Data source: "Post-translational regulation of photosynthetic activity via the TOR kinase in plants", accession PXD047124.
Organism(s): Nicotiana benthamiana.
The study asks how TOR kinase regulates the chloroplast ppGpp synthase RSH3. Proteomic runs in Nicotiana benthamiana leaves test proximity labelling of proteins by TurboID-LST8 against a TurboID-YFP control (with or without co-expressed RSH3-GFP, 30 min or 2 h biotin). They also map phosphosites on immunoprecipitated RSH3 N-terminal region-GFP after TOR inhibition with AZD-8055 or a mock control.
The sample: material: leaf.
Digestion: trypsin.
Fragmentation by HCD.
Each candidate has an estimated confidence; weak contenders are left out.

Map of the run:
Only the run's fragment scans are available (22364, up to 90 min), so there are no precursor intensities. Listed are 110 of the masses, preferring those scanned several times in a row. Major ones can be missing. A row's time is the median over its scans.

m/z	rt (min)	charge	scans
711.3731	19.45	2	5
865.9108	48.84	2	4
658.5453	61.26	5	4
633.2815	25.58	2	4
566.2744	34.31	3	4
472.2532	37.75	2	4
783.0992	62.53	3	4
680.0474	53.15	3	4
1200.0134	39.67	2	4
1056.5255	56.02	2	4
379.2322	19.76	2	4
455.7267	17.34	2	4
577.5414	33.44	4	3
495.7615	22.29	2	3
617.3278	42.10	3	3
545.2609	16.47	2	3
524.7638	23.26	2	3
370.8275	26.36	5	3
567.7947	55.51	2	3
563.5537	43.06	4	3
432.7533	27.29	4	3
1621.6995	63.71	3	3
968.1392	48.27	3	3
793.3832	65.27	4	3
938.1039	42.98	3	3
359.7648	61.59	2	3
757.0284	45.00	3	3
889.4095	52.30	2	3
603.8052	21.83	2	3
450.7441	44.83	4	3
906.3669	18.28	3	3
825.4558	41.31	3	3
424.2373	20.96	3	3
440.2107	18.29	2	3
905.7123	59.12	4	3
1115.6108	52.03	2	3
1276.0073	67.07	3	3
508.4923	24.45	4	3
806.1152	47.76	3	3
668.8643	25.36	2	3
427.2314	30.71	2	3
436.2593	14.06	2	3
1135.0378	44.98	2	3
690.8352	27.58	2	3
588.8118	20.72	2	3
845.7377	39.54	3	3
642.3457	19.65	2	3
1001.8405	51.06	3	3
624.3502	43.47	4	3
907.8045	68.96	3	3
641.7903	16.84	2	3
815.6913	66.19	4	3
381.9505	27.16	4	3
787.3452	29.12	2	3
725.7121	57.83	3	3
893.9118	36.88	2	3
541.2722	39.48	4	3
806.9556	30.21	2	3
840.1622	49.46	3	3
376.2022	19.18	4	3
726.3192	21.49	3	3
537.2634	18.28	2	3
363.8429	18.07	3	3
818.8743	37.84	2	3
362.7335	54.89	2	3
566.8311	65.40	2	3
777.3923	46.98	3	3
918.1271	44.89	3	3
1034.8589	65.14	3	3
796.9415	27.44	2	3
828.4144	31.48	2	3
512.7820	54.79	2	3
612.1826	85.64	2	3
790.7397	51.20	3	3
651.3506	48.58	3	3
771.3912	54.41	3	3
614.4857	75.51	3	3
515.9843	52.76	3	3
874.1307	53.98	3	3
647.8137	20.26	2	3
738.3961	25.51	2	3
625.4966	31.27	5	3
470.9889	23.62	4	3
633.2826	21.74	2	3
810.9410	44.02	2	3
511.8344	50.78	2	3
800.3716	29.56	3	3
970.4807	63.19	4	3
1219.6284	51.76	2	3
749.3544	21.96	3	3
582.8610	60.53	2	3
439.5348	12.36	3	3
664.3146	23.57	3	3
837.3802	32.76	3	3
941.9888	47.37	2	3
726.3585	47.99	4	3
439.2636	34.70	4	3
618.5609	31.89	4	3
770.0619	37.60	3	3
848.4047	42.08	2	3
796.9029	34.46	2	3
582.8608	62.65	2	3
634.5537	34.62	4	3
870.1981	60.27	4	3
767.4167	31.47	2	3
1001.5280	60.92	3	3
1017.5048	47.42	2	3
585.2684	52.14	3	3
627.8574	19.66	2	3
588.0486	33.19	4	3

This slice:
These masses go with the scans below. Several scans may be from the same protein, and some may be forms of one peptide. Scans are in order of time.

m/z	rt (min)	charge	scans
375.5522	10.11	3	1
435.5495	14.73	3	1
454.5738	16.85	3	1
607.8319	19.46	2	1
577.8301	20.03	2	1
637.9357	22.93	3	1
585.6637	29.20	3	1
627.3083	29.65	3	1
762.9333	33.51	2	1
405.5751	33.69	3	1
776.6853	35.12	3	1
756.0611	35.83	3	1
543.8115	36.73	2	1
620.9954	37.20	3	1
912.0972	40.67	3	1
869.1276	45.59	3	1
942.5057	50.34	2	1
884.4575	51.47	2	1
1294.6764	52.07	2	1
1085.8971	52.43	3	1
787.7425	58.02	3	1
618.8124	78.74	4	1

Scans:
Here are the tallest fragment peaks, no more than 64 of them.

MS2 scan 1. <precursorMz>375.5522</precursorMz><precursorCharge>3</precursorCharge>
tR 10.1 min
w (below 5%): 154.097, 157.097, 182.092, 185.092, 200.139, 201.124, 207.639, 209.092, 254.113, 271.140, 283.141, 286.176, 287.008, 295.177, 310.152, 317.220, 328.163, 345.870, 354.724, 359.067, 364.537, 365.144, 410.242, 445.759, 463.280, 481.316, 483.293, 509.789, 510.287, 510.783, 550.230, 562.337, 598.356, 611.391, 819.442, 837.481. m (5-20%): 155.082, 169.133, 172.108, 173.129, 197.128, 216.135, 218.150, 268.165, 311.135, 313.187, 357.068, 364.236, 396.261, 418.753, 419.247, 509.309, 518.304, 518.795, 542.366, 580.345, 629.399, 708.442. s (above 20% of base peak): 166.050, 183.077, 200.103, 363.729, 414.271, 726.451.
Ion assignments: 414.271 is y4; 218.150 is y2; 216.135 is b2; 396.261 is y4-H2O; 207.639 is y4 2+; 200.139 is y2-H2O; 317.220 is y3; 201.124 is y2-NH3
Call: SKGNVQPPVAK
Match confidence: 90%
Close rivals: none in contention

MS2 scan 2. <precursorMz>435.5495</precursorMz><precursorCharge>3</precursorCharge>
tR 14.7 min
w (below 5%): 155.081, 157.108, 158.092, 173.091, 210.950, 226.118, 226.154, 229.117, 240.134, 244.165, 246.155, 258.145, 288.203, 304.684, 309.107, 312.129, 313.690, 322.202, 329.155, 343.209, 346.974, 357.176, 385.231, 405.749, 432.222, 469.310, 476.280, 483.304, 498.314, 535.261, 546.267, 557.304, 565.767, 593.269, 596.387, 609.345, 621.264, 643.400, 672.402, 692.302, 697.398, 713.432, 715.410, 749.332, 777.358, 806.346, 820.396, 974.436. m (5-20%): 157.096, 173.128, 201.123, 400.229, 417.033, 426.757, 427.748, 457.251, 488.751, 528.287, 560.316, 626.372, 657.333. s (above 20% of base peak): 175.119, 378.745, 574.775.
Ion assignments: 574.775 is y11 2+; 175.119 is y1; 457.251 is y5; 488.751 is y9 2+; 528.287 is y6; 157.096 is b2; 400.229 is y4; 657.333 is y7; 158.092 is y1-NH3; 820.396 is y8; 246.155 is y2; 565.767 is b12 2+; 155.081 is internal GP; 157.108 is y1-H2O; 343.209 is y3; 546.267 is y10 2+; 226.118 is internal GPA; 777.358 is b7; 329.155 is internal GDR
Call: GVGDRYEAGGPAR
Match confidence: 99%
Close rivals: none in contention

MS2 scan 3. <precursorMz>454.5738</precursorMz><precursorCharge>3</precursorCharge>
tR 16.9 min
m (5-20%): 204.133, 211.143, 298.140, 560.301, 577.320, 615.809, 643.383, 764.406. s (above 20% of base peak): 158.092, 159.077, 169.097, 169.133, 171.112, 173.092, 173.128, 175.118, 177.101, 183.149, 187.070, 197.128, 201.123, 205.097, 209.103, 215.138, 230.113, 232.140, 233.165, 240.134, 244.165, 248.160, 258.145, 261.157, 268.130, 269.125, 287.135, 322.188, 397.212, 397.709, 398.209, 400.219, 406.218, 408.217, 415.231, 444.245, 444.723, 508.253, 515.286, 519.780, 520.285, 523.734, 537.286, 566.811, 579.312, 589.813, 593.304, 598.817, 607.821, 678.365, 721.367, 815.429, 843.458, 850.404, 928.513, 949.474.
Ion assignments: 815.429 is y7; 598.817 is y11-H2O 2+; 607.821 is y11 2+; 678.365 is y6; 248.160 is y2; 928.513 is y8; 269.125 is internal GTQ-H2O; 177.101 is a2; 287.135 is internal GTQ; 579.312 is y10 2+; 408.217 is y7 2+; 205.097 is b2; 520.285 is y9-NH3 2+; 400.219 is internal GTQI; 519.780 is y9-H2O 2+; 508.253 is b9 2+; 560.301 is y5-NH3; 577.320 is y5
Call: FGTQIHTETVTK
Match confidence: 99%
Close rivals: none in contention

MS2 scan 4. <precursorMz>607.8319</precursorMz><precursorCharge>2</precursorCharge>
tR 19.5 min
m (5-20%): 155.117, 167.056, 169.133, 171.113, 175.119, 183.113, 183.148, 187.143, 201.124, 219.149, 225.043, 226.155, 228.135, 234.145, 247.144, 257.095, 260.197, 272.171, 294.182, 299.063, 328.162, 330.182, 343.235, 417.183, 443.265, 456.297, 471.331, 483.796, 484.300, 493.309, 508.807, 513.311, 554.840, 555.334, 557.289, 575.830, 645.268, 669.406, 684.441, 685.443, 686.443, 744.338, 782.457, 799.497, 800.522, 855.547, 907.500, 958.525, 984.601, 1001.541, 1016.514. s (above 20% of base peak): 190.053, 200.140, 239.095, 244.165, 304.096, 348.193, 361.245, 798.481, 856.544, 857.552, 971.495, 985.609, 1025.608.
Ion assignments: 244.165 is y2; 190.053 is b1; 304.096 is b2; 798.481 is y7; 971.495 is b8; 1025.608 is y9; 343.235 is y3; 575.830 is precursor-CH4SO 2+; 744.338 is b6; 226.155 is y2-H2O; 907.500 is b8-CH4SO; 513.311 is y9 2+; 417.183 is b3; 471.331 is y4; 328.162 is internal NNV; 645.268 is b5; 684.441 is y6
Call: (+42.01)-M(+15.99)NLNNVKVPK
Match confidence: 99%
Close rivals: none in contention

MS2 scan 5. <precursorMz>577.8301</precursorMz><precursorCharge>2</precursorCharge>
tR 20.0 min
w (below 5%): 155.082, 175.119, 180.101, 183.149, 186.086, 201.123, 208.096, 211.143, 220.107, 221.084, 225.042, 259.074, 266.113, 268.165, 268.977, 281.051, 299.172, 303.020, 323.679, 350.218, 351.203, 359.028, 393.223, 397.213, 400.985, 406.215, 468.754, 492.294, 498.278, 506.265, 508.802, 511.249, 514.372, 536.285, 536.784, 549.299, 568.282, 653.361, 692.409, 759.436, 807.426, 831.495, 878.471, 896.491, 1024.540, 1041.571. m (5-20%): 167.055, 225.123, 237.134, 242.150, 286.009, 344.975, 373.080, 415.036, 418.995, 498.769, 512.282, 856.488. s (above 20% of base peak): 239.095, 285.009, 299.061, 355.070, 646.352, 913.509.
Ion assignments: 913.509 is y9; 646.352 is y6; 856.488 is y8; 242.150 is b2; 512.282 is y10-H2O 2+; 225.123 is b2-NH3; 323.679 is y6 2+; 175.119 is y1; 1024.540 is y10-NH3; 299.172 is b3; 896.491 is y9-NH3; 549.299 is y5; 759.436 is y7; 268.165 is internal GPL; 1041.571 is y10
Call: IQGPLPSTVSR
Match confidence: 99%
Close rivals: none in contention

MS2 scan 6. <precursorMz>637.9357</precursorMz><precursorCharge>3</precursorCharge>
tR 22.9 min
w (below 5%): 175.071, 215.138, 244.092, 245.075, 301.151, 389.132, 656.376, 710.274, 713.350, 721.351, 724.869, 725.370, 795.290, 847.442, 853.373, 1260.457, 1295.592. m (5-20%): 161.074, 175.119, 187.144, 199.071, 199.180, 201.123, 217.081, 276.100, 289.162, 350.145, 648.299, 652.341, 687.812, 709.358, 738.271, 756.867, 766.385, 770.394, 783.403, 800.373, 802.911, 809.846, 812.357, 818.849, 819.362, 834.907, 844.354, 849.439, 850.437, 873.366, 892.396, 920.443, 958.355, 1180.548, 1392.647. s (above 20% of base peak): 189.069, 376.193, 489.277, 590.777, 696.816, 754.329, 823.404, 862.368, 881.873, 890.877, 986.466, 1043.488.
Ion assignments: 890.877 is y18 2+; 696.816 is y14 2+; 1043.488 is y11; 823.404 is y9; 376.193 is y4; 862.368 is y17 2+; 590.777 is y12 2+; 489.277 is y5; 881.873 is y18-H2O 2+; 754.329 is y15 2+; 189.069 is b2; 986.466 is y10; 175.119 is y1; 687.812 is y14-H2O 2+; 766.385 is y8; 1180.548 is y12; 289.162 is y3; 161.074 is a2; 276.100 is b3; 809.846 is y16-H2O 2+; 818.849 is y16 2+; 709.358 is y7; 350.145 is internal PDH; 217.081 is internal SE; 201.123 is internal LS; 652.341 is y6; 199.071 is internal SE-H2O; 1260.457 is b13; 389.132 is internal GSED; 245.075 is internal ED
Call: MGSEDPDHGYGGGYLSGGR
Match confidence: 99%
Close rivals: none in contention

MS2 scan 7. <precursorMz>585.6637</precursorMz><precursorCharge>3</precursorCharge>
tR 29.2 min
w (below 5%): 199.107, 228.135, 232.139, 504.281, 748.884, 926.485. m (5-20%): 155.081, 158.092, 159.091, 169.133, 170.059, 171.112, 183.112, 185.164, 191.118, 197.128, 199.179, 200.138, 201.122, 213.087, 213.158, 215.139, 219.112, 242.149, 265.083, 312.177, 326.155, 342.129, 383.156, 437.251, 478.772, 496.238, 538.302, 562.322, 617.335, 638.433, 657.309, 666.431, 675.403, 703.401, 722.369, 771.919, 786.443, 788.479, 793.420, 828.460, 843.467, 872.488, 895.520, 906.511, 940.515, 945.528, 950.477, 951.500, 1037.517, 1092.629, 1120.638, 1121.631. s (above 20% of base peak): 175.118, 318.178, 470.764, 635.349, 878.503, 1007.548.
Ion assignments: 635.349 is y5; 1007.548 is b9; 318.178 is y5 2+; 175.118 is y1; 878.503 is b8; 666.431 is b6; 538.302 is y4; 771.919 is y13 2+; 185.164 is a2; 201.122 is internal TV; 197.128 is internal PV; 215.139 is internal LT; 169.133 is internal PV-CO; 1120.638 is b10; 638.433 is a6; 213.158 is b2; 342.129 is internal PDE; 437.251 is y3; 213.087 is internal PD; 171.112 is internal PT-CO; 828.460 is y14 2+; 617.335 is y5-H2O; 158.092 is y1-NH3; 183.112 is internal TV-H2O; 199.107 is internal PT; 504.281 is b9 2+
Call: VLTRPVPDELPTVYR
Match confidence: 99%
Close rivals: none in contention

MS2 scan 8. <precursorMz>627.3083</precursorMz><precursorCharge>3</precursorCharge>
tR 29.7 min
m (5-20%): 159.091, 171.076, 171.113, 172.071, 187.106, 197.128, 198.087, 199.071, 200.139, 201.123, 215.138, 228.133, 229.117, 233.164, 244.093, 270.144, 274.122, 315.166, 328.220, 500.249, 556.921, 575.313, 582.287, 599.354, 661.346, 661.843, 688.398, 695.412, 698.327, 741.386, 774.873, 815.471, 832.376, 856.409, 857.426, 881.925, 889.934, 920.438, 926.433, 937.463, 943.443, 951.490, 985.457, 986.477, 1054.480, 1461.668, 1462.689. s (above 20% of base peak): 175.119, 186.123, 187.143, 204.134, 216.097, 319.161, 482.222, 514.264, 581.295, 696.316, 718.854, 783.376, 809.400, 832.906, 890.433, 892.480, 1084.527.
Ion assignments: 216.097 is b2; 832.906 is y14 2+; 783.376 is y13 2+; 204.134 is y2; 696.316 is y6; 482.222 is y4; 718.854 is y12 2+; 581.295 is y5; 186.123 is y2-H2O; 319.161 is y3; 809.400 is y7; 514.264 is internal EDRL; 1054.480 is b9-NH3; 244.093 is internal DQ; 187.106 is y2-NH3; 198.087 is b2-H2O; 199.071 is b2-NH3; 201.123 is internal VE-CO; 229.117 is internal VE; 774.873 is y13-NH3 2+; 926.433 is b8-NH3; 920.438 is y8-NH3; 937.463 is y8; 661.843 is y11 2+ isotope; 661.346 is y11 2+; 943.443 is b8; 889.934 is y15 2+; 315.166 is b3
Call: TNVEDRLDQLDVYDGK
Match confidence: 99%
Close rivals: none in contention

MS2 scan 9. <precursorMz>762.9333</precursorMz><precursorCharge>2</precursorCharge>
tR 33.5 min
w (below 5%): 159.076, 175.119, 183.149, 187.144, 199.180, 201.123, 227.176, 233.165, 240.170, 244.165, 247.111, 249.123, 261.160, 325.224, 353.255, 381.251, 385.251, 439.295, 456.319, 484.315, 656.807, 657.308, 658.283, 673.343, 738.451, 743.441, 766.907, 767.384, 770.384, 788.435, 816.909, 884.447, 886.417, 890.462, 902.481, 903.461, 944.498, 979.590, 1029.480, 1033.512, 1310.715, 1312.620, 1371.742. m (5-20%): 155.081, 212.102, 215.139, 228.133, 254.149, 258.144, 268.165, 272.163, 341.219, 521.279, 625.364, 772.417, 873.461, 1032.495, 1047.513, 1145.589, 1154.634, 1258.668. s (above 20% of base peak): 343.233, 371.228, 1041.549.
Ion assignments: 1041.549 is y9; 343.233 is a4; 371.228 is b4; 1154.634 is y10; 258.144 is internal TGV; 521.279 is y9 2+; 254.149 is b3-H2O; 215.139 is b2; 873.461 is y7; 272.163 is b3; 456.319 is a5; 187.144 is a2; 484.315 is b5; 1310.715 is y12; 944.498 is y8; 673.343 is y5; 244.165 is a3; 175.119 is y1; 201.123 is internal SI; 159.076 is internal TG
Call: LTGVIPASIC(+57.02)QLPR
Match confidence: 99%
Close rivals: none in contention
Probable second peptide in the scan: GPILLEDYHLVEK/2 at m/z 763.42, with 155.081 is b2; 268.165 is b3; 381.251 is b4; 625.364 is y5; 788.435 is y6; 903.461 is y7; 1032.495 is y8; 1145.589 is y9; 1258.668 is y10; 1371.742 is y11

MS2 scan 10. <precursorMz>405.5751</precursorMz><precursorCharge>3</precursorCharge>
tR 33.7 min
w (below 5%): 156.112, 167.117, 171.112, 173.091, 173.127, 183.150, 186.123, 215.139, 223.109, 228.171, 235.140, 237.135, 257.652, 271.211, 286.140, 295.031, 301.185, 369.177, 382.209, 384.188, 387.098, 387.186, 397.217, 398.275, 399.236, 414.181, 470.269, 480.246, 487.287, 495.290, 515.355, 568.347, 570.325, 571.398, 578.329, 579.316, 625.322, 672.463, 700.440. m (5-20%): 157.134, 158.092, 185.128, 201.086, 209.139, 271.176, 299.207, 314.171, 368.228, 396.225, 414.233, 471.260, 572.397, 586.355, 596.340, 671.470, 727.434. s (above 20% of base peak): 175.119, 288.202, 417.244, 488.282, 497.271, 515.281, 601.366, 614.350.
Ion assignments: 488.282 is y4; 601.366 is y5; 288.202 is y2; 614.350 is b6; 515.281 is b5; 497.271 is b5-H2O; 175.119 is y1; 596.340 is b6-H2O; 271.176 is y2-NH3; 586.355 is a6; 157.134 is internal AI-CO; 185.128 is internal AI; 158.092 is y1-NH3; 201.086 is internal EA; 314.171 is internal LEA; 727.434 is b7; 471.260 is y4-NH3; 173.091 is internal EA-CO; 387.186 is internal EVSA; 487.287 is a5; 470.269 is y4-H2O; 301.185 is y5 2+; 700.440 is y6; 171.112 is internal AV
Call: KEVSAVLEAIR
Match confidence: 65%
Close rivals: KEVSAVLAEIR, probability 30%

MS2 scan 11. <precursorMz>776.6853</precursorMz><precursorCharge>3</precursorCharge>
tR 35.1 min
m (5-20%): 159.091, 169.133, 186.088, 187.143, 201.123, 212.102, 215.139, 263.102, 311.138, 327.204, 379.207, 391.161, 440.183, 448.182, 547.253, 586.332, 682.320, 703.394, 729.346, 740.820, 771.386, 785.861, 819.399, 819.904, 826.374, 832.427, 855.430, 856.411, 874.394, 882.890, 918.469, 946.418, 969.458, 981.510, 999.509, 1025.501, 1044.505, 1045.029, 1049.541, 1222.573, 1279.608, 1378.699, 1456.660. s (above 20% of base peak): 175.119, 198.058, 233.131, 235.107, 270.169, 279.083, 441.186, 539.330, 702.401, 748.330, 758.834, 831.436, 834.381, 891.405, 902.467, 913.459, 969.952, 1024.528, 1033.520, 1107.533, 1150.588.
Ion assignments: 834.381 is y15 2+; 235.107 is a2; 969.952 is y18 2+ isotope; 891.405 is y16 2+; 913.459 is y8; 175.119 is y1; 1107.533 is y10; 448.182 is b4; 263.102 is b2; 1222.573 is y11; 882.890 is y16-NH3 2+; 1456.660 is y13; 969.458 is y18 2+; 547.253 is b5; 391.161 is b3; 785.861 is y14 2+; 379.207 is y3
Call: DFQGVNPNSFDGHGNYSIGFR
Match confidence: 99%
Close rivals: none in contention

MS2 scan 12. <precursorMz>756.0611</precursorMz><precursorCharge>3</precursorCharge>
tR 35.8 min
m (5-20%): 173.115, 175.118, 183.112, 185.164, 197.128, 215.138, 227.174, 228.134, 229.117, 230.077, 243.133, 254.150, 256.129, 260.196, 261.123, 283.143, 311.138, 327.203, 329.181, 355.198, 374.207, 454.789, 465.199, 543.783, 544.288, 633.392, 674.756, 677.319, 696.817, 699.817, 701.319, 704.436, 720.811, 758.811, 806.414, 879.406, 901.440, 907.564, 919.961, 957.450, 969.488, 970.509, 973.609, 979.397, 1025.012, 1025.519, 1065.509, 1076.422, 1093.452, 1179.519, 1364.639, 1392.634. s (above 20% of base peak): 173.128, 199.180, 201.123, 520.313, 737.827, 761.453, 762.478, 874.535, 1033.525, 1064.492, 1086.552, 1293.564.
Ion assignments: 761.453 is y7; 173.128 is a2; 520.313 is y4; 874.535 is y8; 1293.564 is b11; 201.123 is b2; 1033.525 is y18 2+; 1064.492 is b9; 1392.634 is b12; 901.440 is b8; 1025.519 is y18-NH3 2+ isotope; 969.488 is y17 2+; 230.077 is internal N(+0.98)N; 329.181 is b3; 704.436 is y6; 633.392 is y5; 1179.519 is b10; 228.134 is internal VQ; 1025.012 is y18-NH3 2+; 919.961 is y16 2+; 973.609 is y9; 696.817 is b12 2+; 327.203 is internal VQV; 261.123 is internal PY; 260.196 is y2; 374.207 is internal LPY; 1364.639 is a12; 183.112 is b2-H2O
Call: TVQVDRSDYN(+0.98)NVIGALPYLK
Match confidence: 90%
Close rivals: TVQVDRSDYNN(+0.98)VIGALPYLK, probability 5%

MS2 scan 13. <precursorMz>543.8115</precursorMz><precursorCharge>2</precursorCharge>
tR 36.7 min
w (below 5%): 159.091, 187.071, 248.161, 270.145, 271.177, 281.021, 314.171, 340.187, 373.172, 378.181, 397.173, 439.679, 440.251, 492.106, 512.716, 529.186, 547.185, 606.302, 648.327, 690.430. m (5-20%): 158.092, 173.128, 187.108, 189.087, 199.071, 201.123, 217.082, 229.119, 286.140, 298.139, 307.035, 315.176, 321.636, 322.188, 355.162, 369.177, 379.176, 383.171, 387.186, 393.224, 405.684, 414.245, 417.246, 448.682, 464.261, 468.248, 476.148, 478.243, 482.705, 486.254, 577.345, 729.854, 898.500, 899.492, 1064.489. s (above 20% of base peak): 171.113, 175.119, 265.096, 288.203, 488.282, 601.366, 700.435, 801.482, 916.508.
Ion assignments: 601.366 is y5; 488.282 is y4; 700.435 is y6; 175.119 is y1; 288.203 is y2; 369.177 is b4-H2O; 387.186 is b4; 298.139 is b3-H2O; 201.123 is a2; 468.248 is b5-H2O; 158.092 is y1-NH3; 229.119 is b2; 486.254 is b5; 314.171 is internal LEA; 271.177 is y2-NH3
Call: EVSAVLEAIR
Match confidence: 98%
Close rivals: none in contention

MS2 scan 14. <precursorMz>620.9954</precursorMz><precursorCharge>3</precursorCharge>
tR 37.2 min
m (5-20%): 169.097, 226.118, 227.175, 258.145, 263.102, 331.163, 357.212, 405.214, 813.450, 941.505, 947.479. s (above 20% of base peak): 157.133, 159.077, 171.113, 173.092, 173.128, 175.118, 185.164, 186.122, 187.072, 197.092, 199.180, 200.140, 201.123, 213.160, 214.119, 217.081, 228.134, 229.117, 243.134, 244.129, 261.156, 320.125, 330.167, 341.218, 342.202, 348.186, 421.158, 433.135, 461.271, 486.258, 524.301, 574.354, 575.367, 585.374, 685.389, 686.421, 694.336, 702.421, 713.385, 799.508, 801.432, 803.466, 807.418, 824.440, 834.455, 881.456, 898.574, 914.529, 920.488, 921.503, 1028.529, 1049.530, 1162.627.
Ion assignments: 348.186 is y3; 214.119 is b2; 702.421 is y6; 920.488 is y8; 574.354 is y5; 461.271 is y4; 685.389 is y6-NH3; 261.156 is y2; 1028.529 is b9; 1049.530 is y9; 330.167 is internal LES; 881.456 is y15 2+; 197.092 is b2-NH3; 1162.627 is y10; 486.258 is internal LDKE; 244.129 is y2-NH3; 824.440 is y14 2+; 186.122 is a2; 941.505 is b8; 357.212 is internal LDK; 331.163 is y3-NH3
Call: VNLDKELESMQLLSNK
Match confidence: 99%
Close rivals: none in contention

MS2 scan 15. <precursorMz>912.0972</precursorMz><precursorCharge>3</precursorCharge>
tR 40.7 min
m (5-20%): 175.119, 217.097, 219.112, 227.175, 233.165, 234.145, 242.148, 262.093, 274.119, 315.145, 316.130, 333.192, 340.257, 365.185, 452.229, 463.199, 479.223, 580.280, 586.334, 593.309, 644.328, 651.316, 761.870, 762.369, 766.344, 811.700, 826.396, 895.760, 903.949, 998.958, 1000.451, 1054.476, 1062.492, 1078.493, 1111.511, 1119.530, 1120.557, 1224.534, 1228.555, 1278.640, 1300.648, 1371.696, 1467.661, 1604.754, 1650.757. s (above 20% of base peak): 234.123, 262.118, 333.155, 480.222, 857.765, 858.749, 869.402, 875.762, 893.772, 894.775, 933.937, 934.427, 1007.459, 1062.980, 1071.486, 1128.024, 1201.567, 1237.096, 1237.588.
Ion assignments: 333.155 is b3; 262.118 is b2; 1007.459 is y18 2+; 1128.024 is y20 2+; 1201.567 is y21 2+; 234.123 is a2; 1062.980 is y19-NH3 2+; 1237.588 is y22 2+ isotope; 1071.486 is y19 2+; 480.222 is b4; 933.937 is y17 2+; 1237.096 is y22 2+; 869.402 is y16 2+; 651.316 is y6; 234.145 is y2; 1062.492 is y19-H2O 2+; 219.112 is internal FA; 593.309 is b5; 452.229 is a4; 580.280 is y5; 365.185 is y3; 242.148 is internal IQ; 998.958 is y18-NH3 2+; 1650.757 is y15; 762.369 is y14 2+ isotope; 1278.640 is y12; 1119.530 is b20-H2O 2+; 316.130 is b3-NH3; 479.223 is y4; 1228.555 is y22-NH3 2+; 463.199 is b4-NH3; 766.344 is y7; 315.145 is b3-H2O; 761.870 is y14 2+
Call: NFAFIQFESQEDATRALDATNMSK
Match confidence: 99%
Close rivals: none in contention

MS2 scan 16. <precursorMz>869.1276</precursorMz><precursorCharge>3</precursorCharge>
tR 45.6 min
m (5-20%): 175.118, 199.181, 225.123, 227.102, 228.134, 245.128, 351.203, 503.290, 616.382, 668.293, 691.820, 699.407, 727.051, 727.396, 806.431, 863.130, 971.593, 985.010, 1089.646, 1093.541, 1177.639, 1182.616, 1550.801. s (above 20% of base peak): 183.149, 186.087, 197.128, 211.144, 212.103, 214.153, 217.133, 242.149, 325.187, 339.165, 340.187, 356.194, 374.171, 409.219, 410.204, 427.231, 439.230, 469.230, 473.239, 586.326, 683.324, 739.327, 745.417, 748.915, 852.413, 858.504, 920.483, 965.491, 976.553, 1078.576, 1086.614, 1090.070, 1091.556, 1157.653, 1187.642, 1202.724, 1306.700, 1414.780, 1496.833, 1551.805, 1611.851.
Ion assignments: 1496.833 is y13; 339.165 is b3-NH3; 1090.070 is y19 2+; 748.915 is y13 2+; 683.324 is internal PLEEVD; 1157.653 is y10; 214.153 is a2; 242.149 is b2; 858.504 is y7; 183.149 is internal PL-CO; 745.417 is y6; 469.230 is internal PLEE; 1611.851 is y14; 340.187 is internal PLE; 1086.614 is y9; 211.144 is internal PL; 186.087 is internal NA; 410.204 is b4-NH3; 920.483 is y16 2+; 356.194 is b3; 427.231 is b4; 409.219 is b4-H2O; 175.118 is y1; 227.102 is internal PE; 863.130 is precursor-H2O 3+; 1182.616 is y21 2+; 985.010 is y17 2+; 228.134 is internal LN; 806.431 is y14 2+; 971.593 is y8; 503.290 is y4; 616.382 is y5; 225.123 is b2-NH3
Call: QLNAPLEEVDPEIADIIELEKAR
Match confidence: 99%
Close rivals: none in contention

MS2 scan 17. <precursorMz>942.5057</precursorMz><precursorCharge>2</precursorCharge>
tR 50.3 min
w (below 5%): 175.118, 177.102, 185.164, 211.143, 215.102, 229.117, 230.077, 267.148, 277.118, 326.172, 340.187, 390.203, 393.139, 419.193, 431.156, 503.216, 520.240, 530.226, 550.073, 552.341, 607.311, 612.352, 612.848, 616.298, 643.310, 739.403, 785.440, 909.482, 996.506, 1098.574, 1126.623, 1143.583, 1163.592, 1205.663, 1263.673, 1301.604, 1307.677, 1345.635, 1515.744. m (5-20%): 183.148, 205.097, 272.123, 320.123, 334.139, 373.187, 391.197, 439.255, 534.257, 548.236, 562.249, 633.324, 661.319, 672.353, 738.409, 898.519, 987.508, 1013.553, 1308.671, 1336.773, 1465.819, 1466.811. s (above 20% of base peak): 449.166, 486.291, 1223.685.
Ion assignments: 1223.685 is y11; 486.291 is y4; 449.166 is internal DGFE; 672.353 is y6; 548.236 is b5; 334.139 is internal GFE; 272.123 is b3; 898.519 is y8; 1336.773 is y12; 320.123 is internal DGF; 391.197 is a4; 183.148 is internal IP-CO; 633.324 is a6; 205.097 is internal GF; 439.255 is internal IPLD; 1466.811 is y13 isotope; 1465.819 is y13; 661.319 is b6; 1013.553 is y9; 277.118 is internal FE; 326.172 is internal PLD; 785.440 is y7; 211.143 is internal IP; 177.102 is internal GF-CO; 520.240 is a5; 552.341 is internal PLDLI; 340.187 is internal EIP; 215.102 is b2; 1126.623 is y10; 530.226 is b5-H2O; 643.310 is b6-H2O; 229.117 is internal LD; 612.848 is y11 2+ isotope; 1205.663 is y11-H2O; 419.193 is b4; 390.203 is internal FEI; 612.352 is y11 2+
Call: VDGFEIPLDLIGEPLEK
Match confidence: 99%
Close rivals: none in contention

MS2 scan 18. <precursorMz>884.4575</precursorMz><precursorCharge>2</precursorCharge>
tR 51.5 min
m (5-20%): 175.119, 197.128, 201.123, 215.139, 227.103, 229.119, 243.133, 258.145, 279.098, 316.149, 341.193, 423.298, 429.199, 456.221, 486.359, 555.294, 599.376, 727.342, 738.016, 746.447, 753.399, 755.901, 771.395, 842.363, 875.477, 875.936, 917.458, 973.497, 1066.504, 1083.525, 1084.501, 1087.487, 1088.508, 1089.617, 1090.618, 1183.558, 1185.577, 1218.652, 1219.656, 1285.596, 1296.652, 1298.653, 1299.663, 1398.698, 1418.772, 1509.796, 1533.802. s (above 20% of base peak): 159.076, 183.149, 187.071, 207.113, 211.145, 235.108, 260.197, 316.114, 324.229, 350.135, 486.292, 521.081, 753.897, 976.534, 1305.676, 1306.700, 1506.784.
Ion assignments: 486.292 is y4; 350.135 is b3; 976.534 is y8; 207.113 is a2; 260.197 is y2; 235.108 is b2; 1219.656 is y10 isotope; 599.376 is y5; 746.447 is y6; 1218.652 is y10; 1090.618 is y9 isotope; 1533.802 is y13; 1089.617 is y9; 1418.772 is y12; 875.936 is precursor-NH3 2+; 316.149 is internal DLS
Call: AYDLSELTEFLPELK
Match confidence: 99%
Close rivals: none in contention

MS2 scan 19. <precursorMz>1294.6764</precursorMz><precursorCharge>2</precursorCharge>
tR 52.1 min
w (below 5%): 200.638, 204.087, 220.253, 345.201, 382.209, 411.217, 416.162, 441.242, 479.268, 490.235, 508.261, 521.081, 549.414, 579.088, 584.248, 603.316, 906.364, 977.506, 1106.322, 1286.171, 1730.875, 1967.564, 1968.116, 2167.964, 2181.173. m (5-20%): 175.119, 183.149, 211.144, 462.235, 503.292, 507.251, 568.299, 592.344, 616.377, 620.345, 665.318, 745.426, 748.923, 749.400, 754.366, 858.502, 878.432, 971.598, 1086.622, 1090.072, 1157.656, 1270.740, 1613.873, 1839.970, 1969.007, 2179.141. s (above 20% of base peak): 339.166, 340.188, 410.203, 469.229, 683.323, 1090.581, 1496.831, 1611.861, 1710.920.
Relative to scan 16, the neutral mass is about 17.02 Da lighter. Recurring here: that scan's y7, y8, y9, y10, y13, y13 2+, y14 and y19 2+. Moved by the same mass: scan 16's b3 to 339.166, b4 to 410.203.
Ion assignments: 1496.831 is y13; 1611.861 is y14; 410.203 is b4; 469.229 is internal PLEE; 683.323 is internal PLEEVD; 340.188 is internal PLE; 1090.581 is y19 2+ isotope; 339.166 is b3; 1710.920 is y15; 1157.656 is y10; 1090.072 is y19 2+; 507.251 is b5; 1839.970 is y16; 971.598 is y8; 620.345 is b6; 183.149 is internal PL-CO; 1969.007 is y17; 748.923 is y13 2+; 568.299 is internal PLEEV; 1270.740 is y11; 745.426 is y6; 175.119 is y1; 503.292 is y4; 592.344 is a6; 211.144 is internal PL; 2179.141 is y19; 858.502 is y7; 878.432 is b8; 1086.622 is y9; 616.377 is y5; 1730.875 is b16; 977.506 is b9; 382.209 is a4; 603.316 is b6-NH3; 490.235 is b5-NH3; 1286.171 is precursor-NH3 2+
Call: (-17.03)-QLNAPLEEVDPEIADIIELEKAR
Match confidence: 99%
Close rivals: none in contention

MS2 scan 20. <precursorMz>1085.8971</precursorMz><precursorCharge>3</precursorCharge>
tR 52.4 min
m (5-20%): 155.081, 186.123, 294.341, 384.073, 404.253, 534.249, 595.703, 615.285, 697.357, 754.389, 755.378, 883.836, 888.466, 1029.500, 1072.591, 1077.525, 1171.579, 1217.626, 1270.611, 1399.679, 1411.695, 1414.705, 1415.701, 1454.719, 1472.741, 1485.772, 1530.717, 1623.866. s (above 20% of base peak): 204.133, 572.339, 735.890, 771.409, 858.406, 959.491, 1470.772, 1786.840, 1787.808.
Ion assignments: 572.339 is y6; 959.491 is y10; 204.133 is y2; 771.409 is b7; 1029.500 is b10; 404.253 is y4; 1072.591 is y11; 1415.701 is y14 isotope; 1414.705 is y14; 754.389 is b7-NH3; 1411.695 is b14; 1623.866 is b16; 1485.772 is y15; 186.123 is y2-H2O
Call: FGIPENLGNSPVSVLVFANNNLGGC(+57.02)IPASIGK
Match confidence: 90%
Close rivals: none in contention

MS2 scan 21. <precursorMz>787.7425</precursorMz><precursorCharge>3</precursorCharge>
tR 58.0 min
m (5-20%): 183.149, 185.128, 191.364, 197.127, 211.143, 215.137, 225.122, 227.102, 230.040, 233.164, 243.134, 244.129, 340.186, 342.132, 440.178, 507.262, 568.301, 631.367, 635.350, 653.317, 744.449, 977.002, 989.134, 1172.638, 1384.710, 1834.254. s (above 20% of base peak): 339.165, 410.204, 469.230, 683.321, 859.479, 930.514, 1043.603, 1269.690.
Against scan 19, this peptide measures about 227.13 Da lighter. Shared peaks include that scan's b3, b4 and b5. Shifted by that mass: scan 19's y7 to 631.367 (y5 here), y8 to 744.449 (y6 here), y9 to 859.479 (y7 here), y10 to 930.514 (y8 here), y11 to 1043.603 (y9 here).
Ion assignments: 339.165 is b3; 683.321 is internal PLEEVD; 930.514 is y8; 410.204 is b4; 1269.690 is y11; 469.230 is internal PLEE; 859.479 is y7; 1043.603 is y9; 340.186 is internal PLE; 635.350 is y11 2+; 568.301 is internal PLEEV; 227.102 is internal PE; 1384.710 is y12; 744.449 is y6; 183.149 is internal PL-CO; 211.143 is internal PL; 631.367 is y5; 225.122 is b2; 507.262 is b5; 197.127 is a2; 1172.638 is y10; 342.132 is internal DPE; 243.134 is internal LE; 185.128 is internal IA; 215.137 is internal LE-CO
Call: (-17.03)-QLNAPLEEVDPEIADIIELEK
Match confidence: 99%
Close rivals: none in contention

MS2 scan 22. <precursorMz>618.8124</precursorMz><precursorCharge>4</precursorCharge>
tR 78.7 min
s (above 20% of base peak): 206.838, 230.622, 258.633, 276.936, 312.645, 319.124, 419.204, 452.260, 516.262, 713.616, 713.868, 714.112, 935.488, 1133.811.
Ion assignments: no assignments
Call: no peptide assigned

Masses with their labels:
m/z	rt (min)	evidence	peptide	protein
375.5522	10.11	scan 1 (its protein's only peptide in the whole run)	SKGNVQPPVAK	Uncharacterized protein LOC104230815 (A0A1U7WXH8) (rests on one peptide)
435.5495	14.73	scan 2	GVGDRYEAGGPAR	Glycine-rich RNA-binding protein GRP1A-like isoform X1 (A0A1U7WIA6)
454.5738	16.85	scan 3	FGTQIHTETVTK	Thioredoxin reductase (A0A1U7W0E9)
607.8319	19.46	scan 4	(+42.01)-M(+15.99)NLNNVKVPK	Prohibitin (A0A1U7WZK2)
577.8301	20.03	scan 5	IQGPLPSTVSR	Cell wall hydroxyproline-rich glycoprotein (A0A1U7V0K1)
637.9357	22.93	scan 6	MGSEDPDHGYGGGYLSGGR	Glycine-rich RNA-binding protein GRP1A-like isoform X1 (A0A1U7WIA6)
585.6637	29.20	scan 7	VLTRPVPDELPTVYR	Prohibitin (A0A1U7WZK2)
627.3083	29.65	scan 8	TNVEDRLDQLDVYDGK	Protein RCC2 homolog (A0A1U7YIU9)
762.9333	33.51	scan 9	LTGVIPASIC(+57.02)QLPR	Cell wall hydroxyproline-rich glycoprotein (A0A1U7V0K1)
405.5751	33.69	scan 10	KEVSAVLEAIR (uncertain)	Uncharacterized protein LOC104239475 (A0A1U7XND2), if the peptide is right
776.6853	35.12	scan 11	DFQGVNPNSFDGHGNYSIGFR	Large ribosomal subunit protein uL5c (A0A1U7WU21)
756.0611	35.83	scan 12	TVQVDRSDYN(+0.98)NVIGALPYLK (site uncertain)	50S ribosomal protein L35 (A0A1U7YMV5)
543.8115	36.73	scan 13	EVSAVLEAIR	Uncharacterized protein LOC104239475 (A0A1U7XND2)
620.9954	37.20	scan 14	VNLDKELESMQLLSNK	RggA
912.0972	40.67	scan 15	NFAFIQFESQEDATRALDATNMSK	a variant or close relative of Serine/arginine-rich splicing factor RS31-like isoform X1 (A0A1U7VPW1)
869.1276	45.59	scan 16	QLNAPLEEVDPEIADIIELEKAR	Serine hydroxymethyltransferase (A0A1U7YG19)
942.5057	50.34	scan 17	VDGFEIPLDLIGEPLEK	a variant or close relative of Uncharacterized protein At1g32220, chloroplastic isoform X1 (A0A1U7VIT2)
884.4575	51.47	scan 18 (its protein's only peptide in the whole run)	AYDLSELTEFLPELK	Ribosome biogenesis protein slx9-like isoform X1 (A0A1S4DNH7) (rests on one peptide)
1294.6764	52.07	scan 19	(-17.03)-QLNAPLEEVDPEIADIIELEKAR	Serine hydroxymethyltransferase (A0A1U7YG19)
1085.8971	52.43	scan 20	FGIPENLGNSPVSVLVFANNNLGGC(+57.02)IPASIGK	Cell wall hydroxyproline-rich glycoprotein (A0A1U7V0K1)
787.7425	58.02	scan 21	(-17.03)-QLNAPLEEVDPEIADIIELEK	Serine hydroxymethyltransferase (A0A1U7YG19)
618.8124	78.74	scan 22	unlabelled	-

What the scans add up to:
- Scans 2 and 6: 2 peptides of Glycine-rich RNA-binding protein GRP1A-like isoform X1 (LOC104227768, A0A1U7WIA6, Nicotiana sylvestris). These scans cover residues 88-106 and 236-248 of its 275 residues.
- Scans 4 and 7: 2 peptides of Prohibitin (LOC104233606, A0A1U7WZK2, Nicotiana sylvestris). These scans cover residues 1-10 and 105-119 of its 289 residues.
- Scans 5, 9 and 20: 3 peptides of Cell wall hydroxyproline-rich glycoprotein (LOC104211192, A0A1U7V0K1, Nicotiana sylvestris). These scans cover residues 207-238, 277-287 and 301-314 of its 709 residues.
- Scans 16, 19 and 21: 2 peptides of Serine hydroxymethyltransferase (LOC104246713, A0A1U7YG19, Nicotiana sylvestris). These scans cover residues 51-73 of its 518 residues.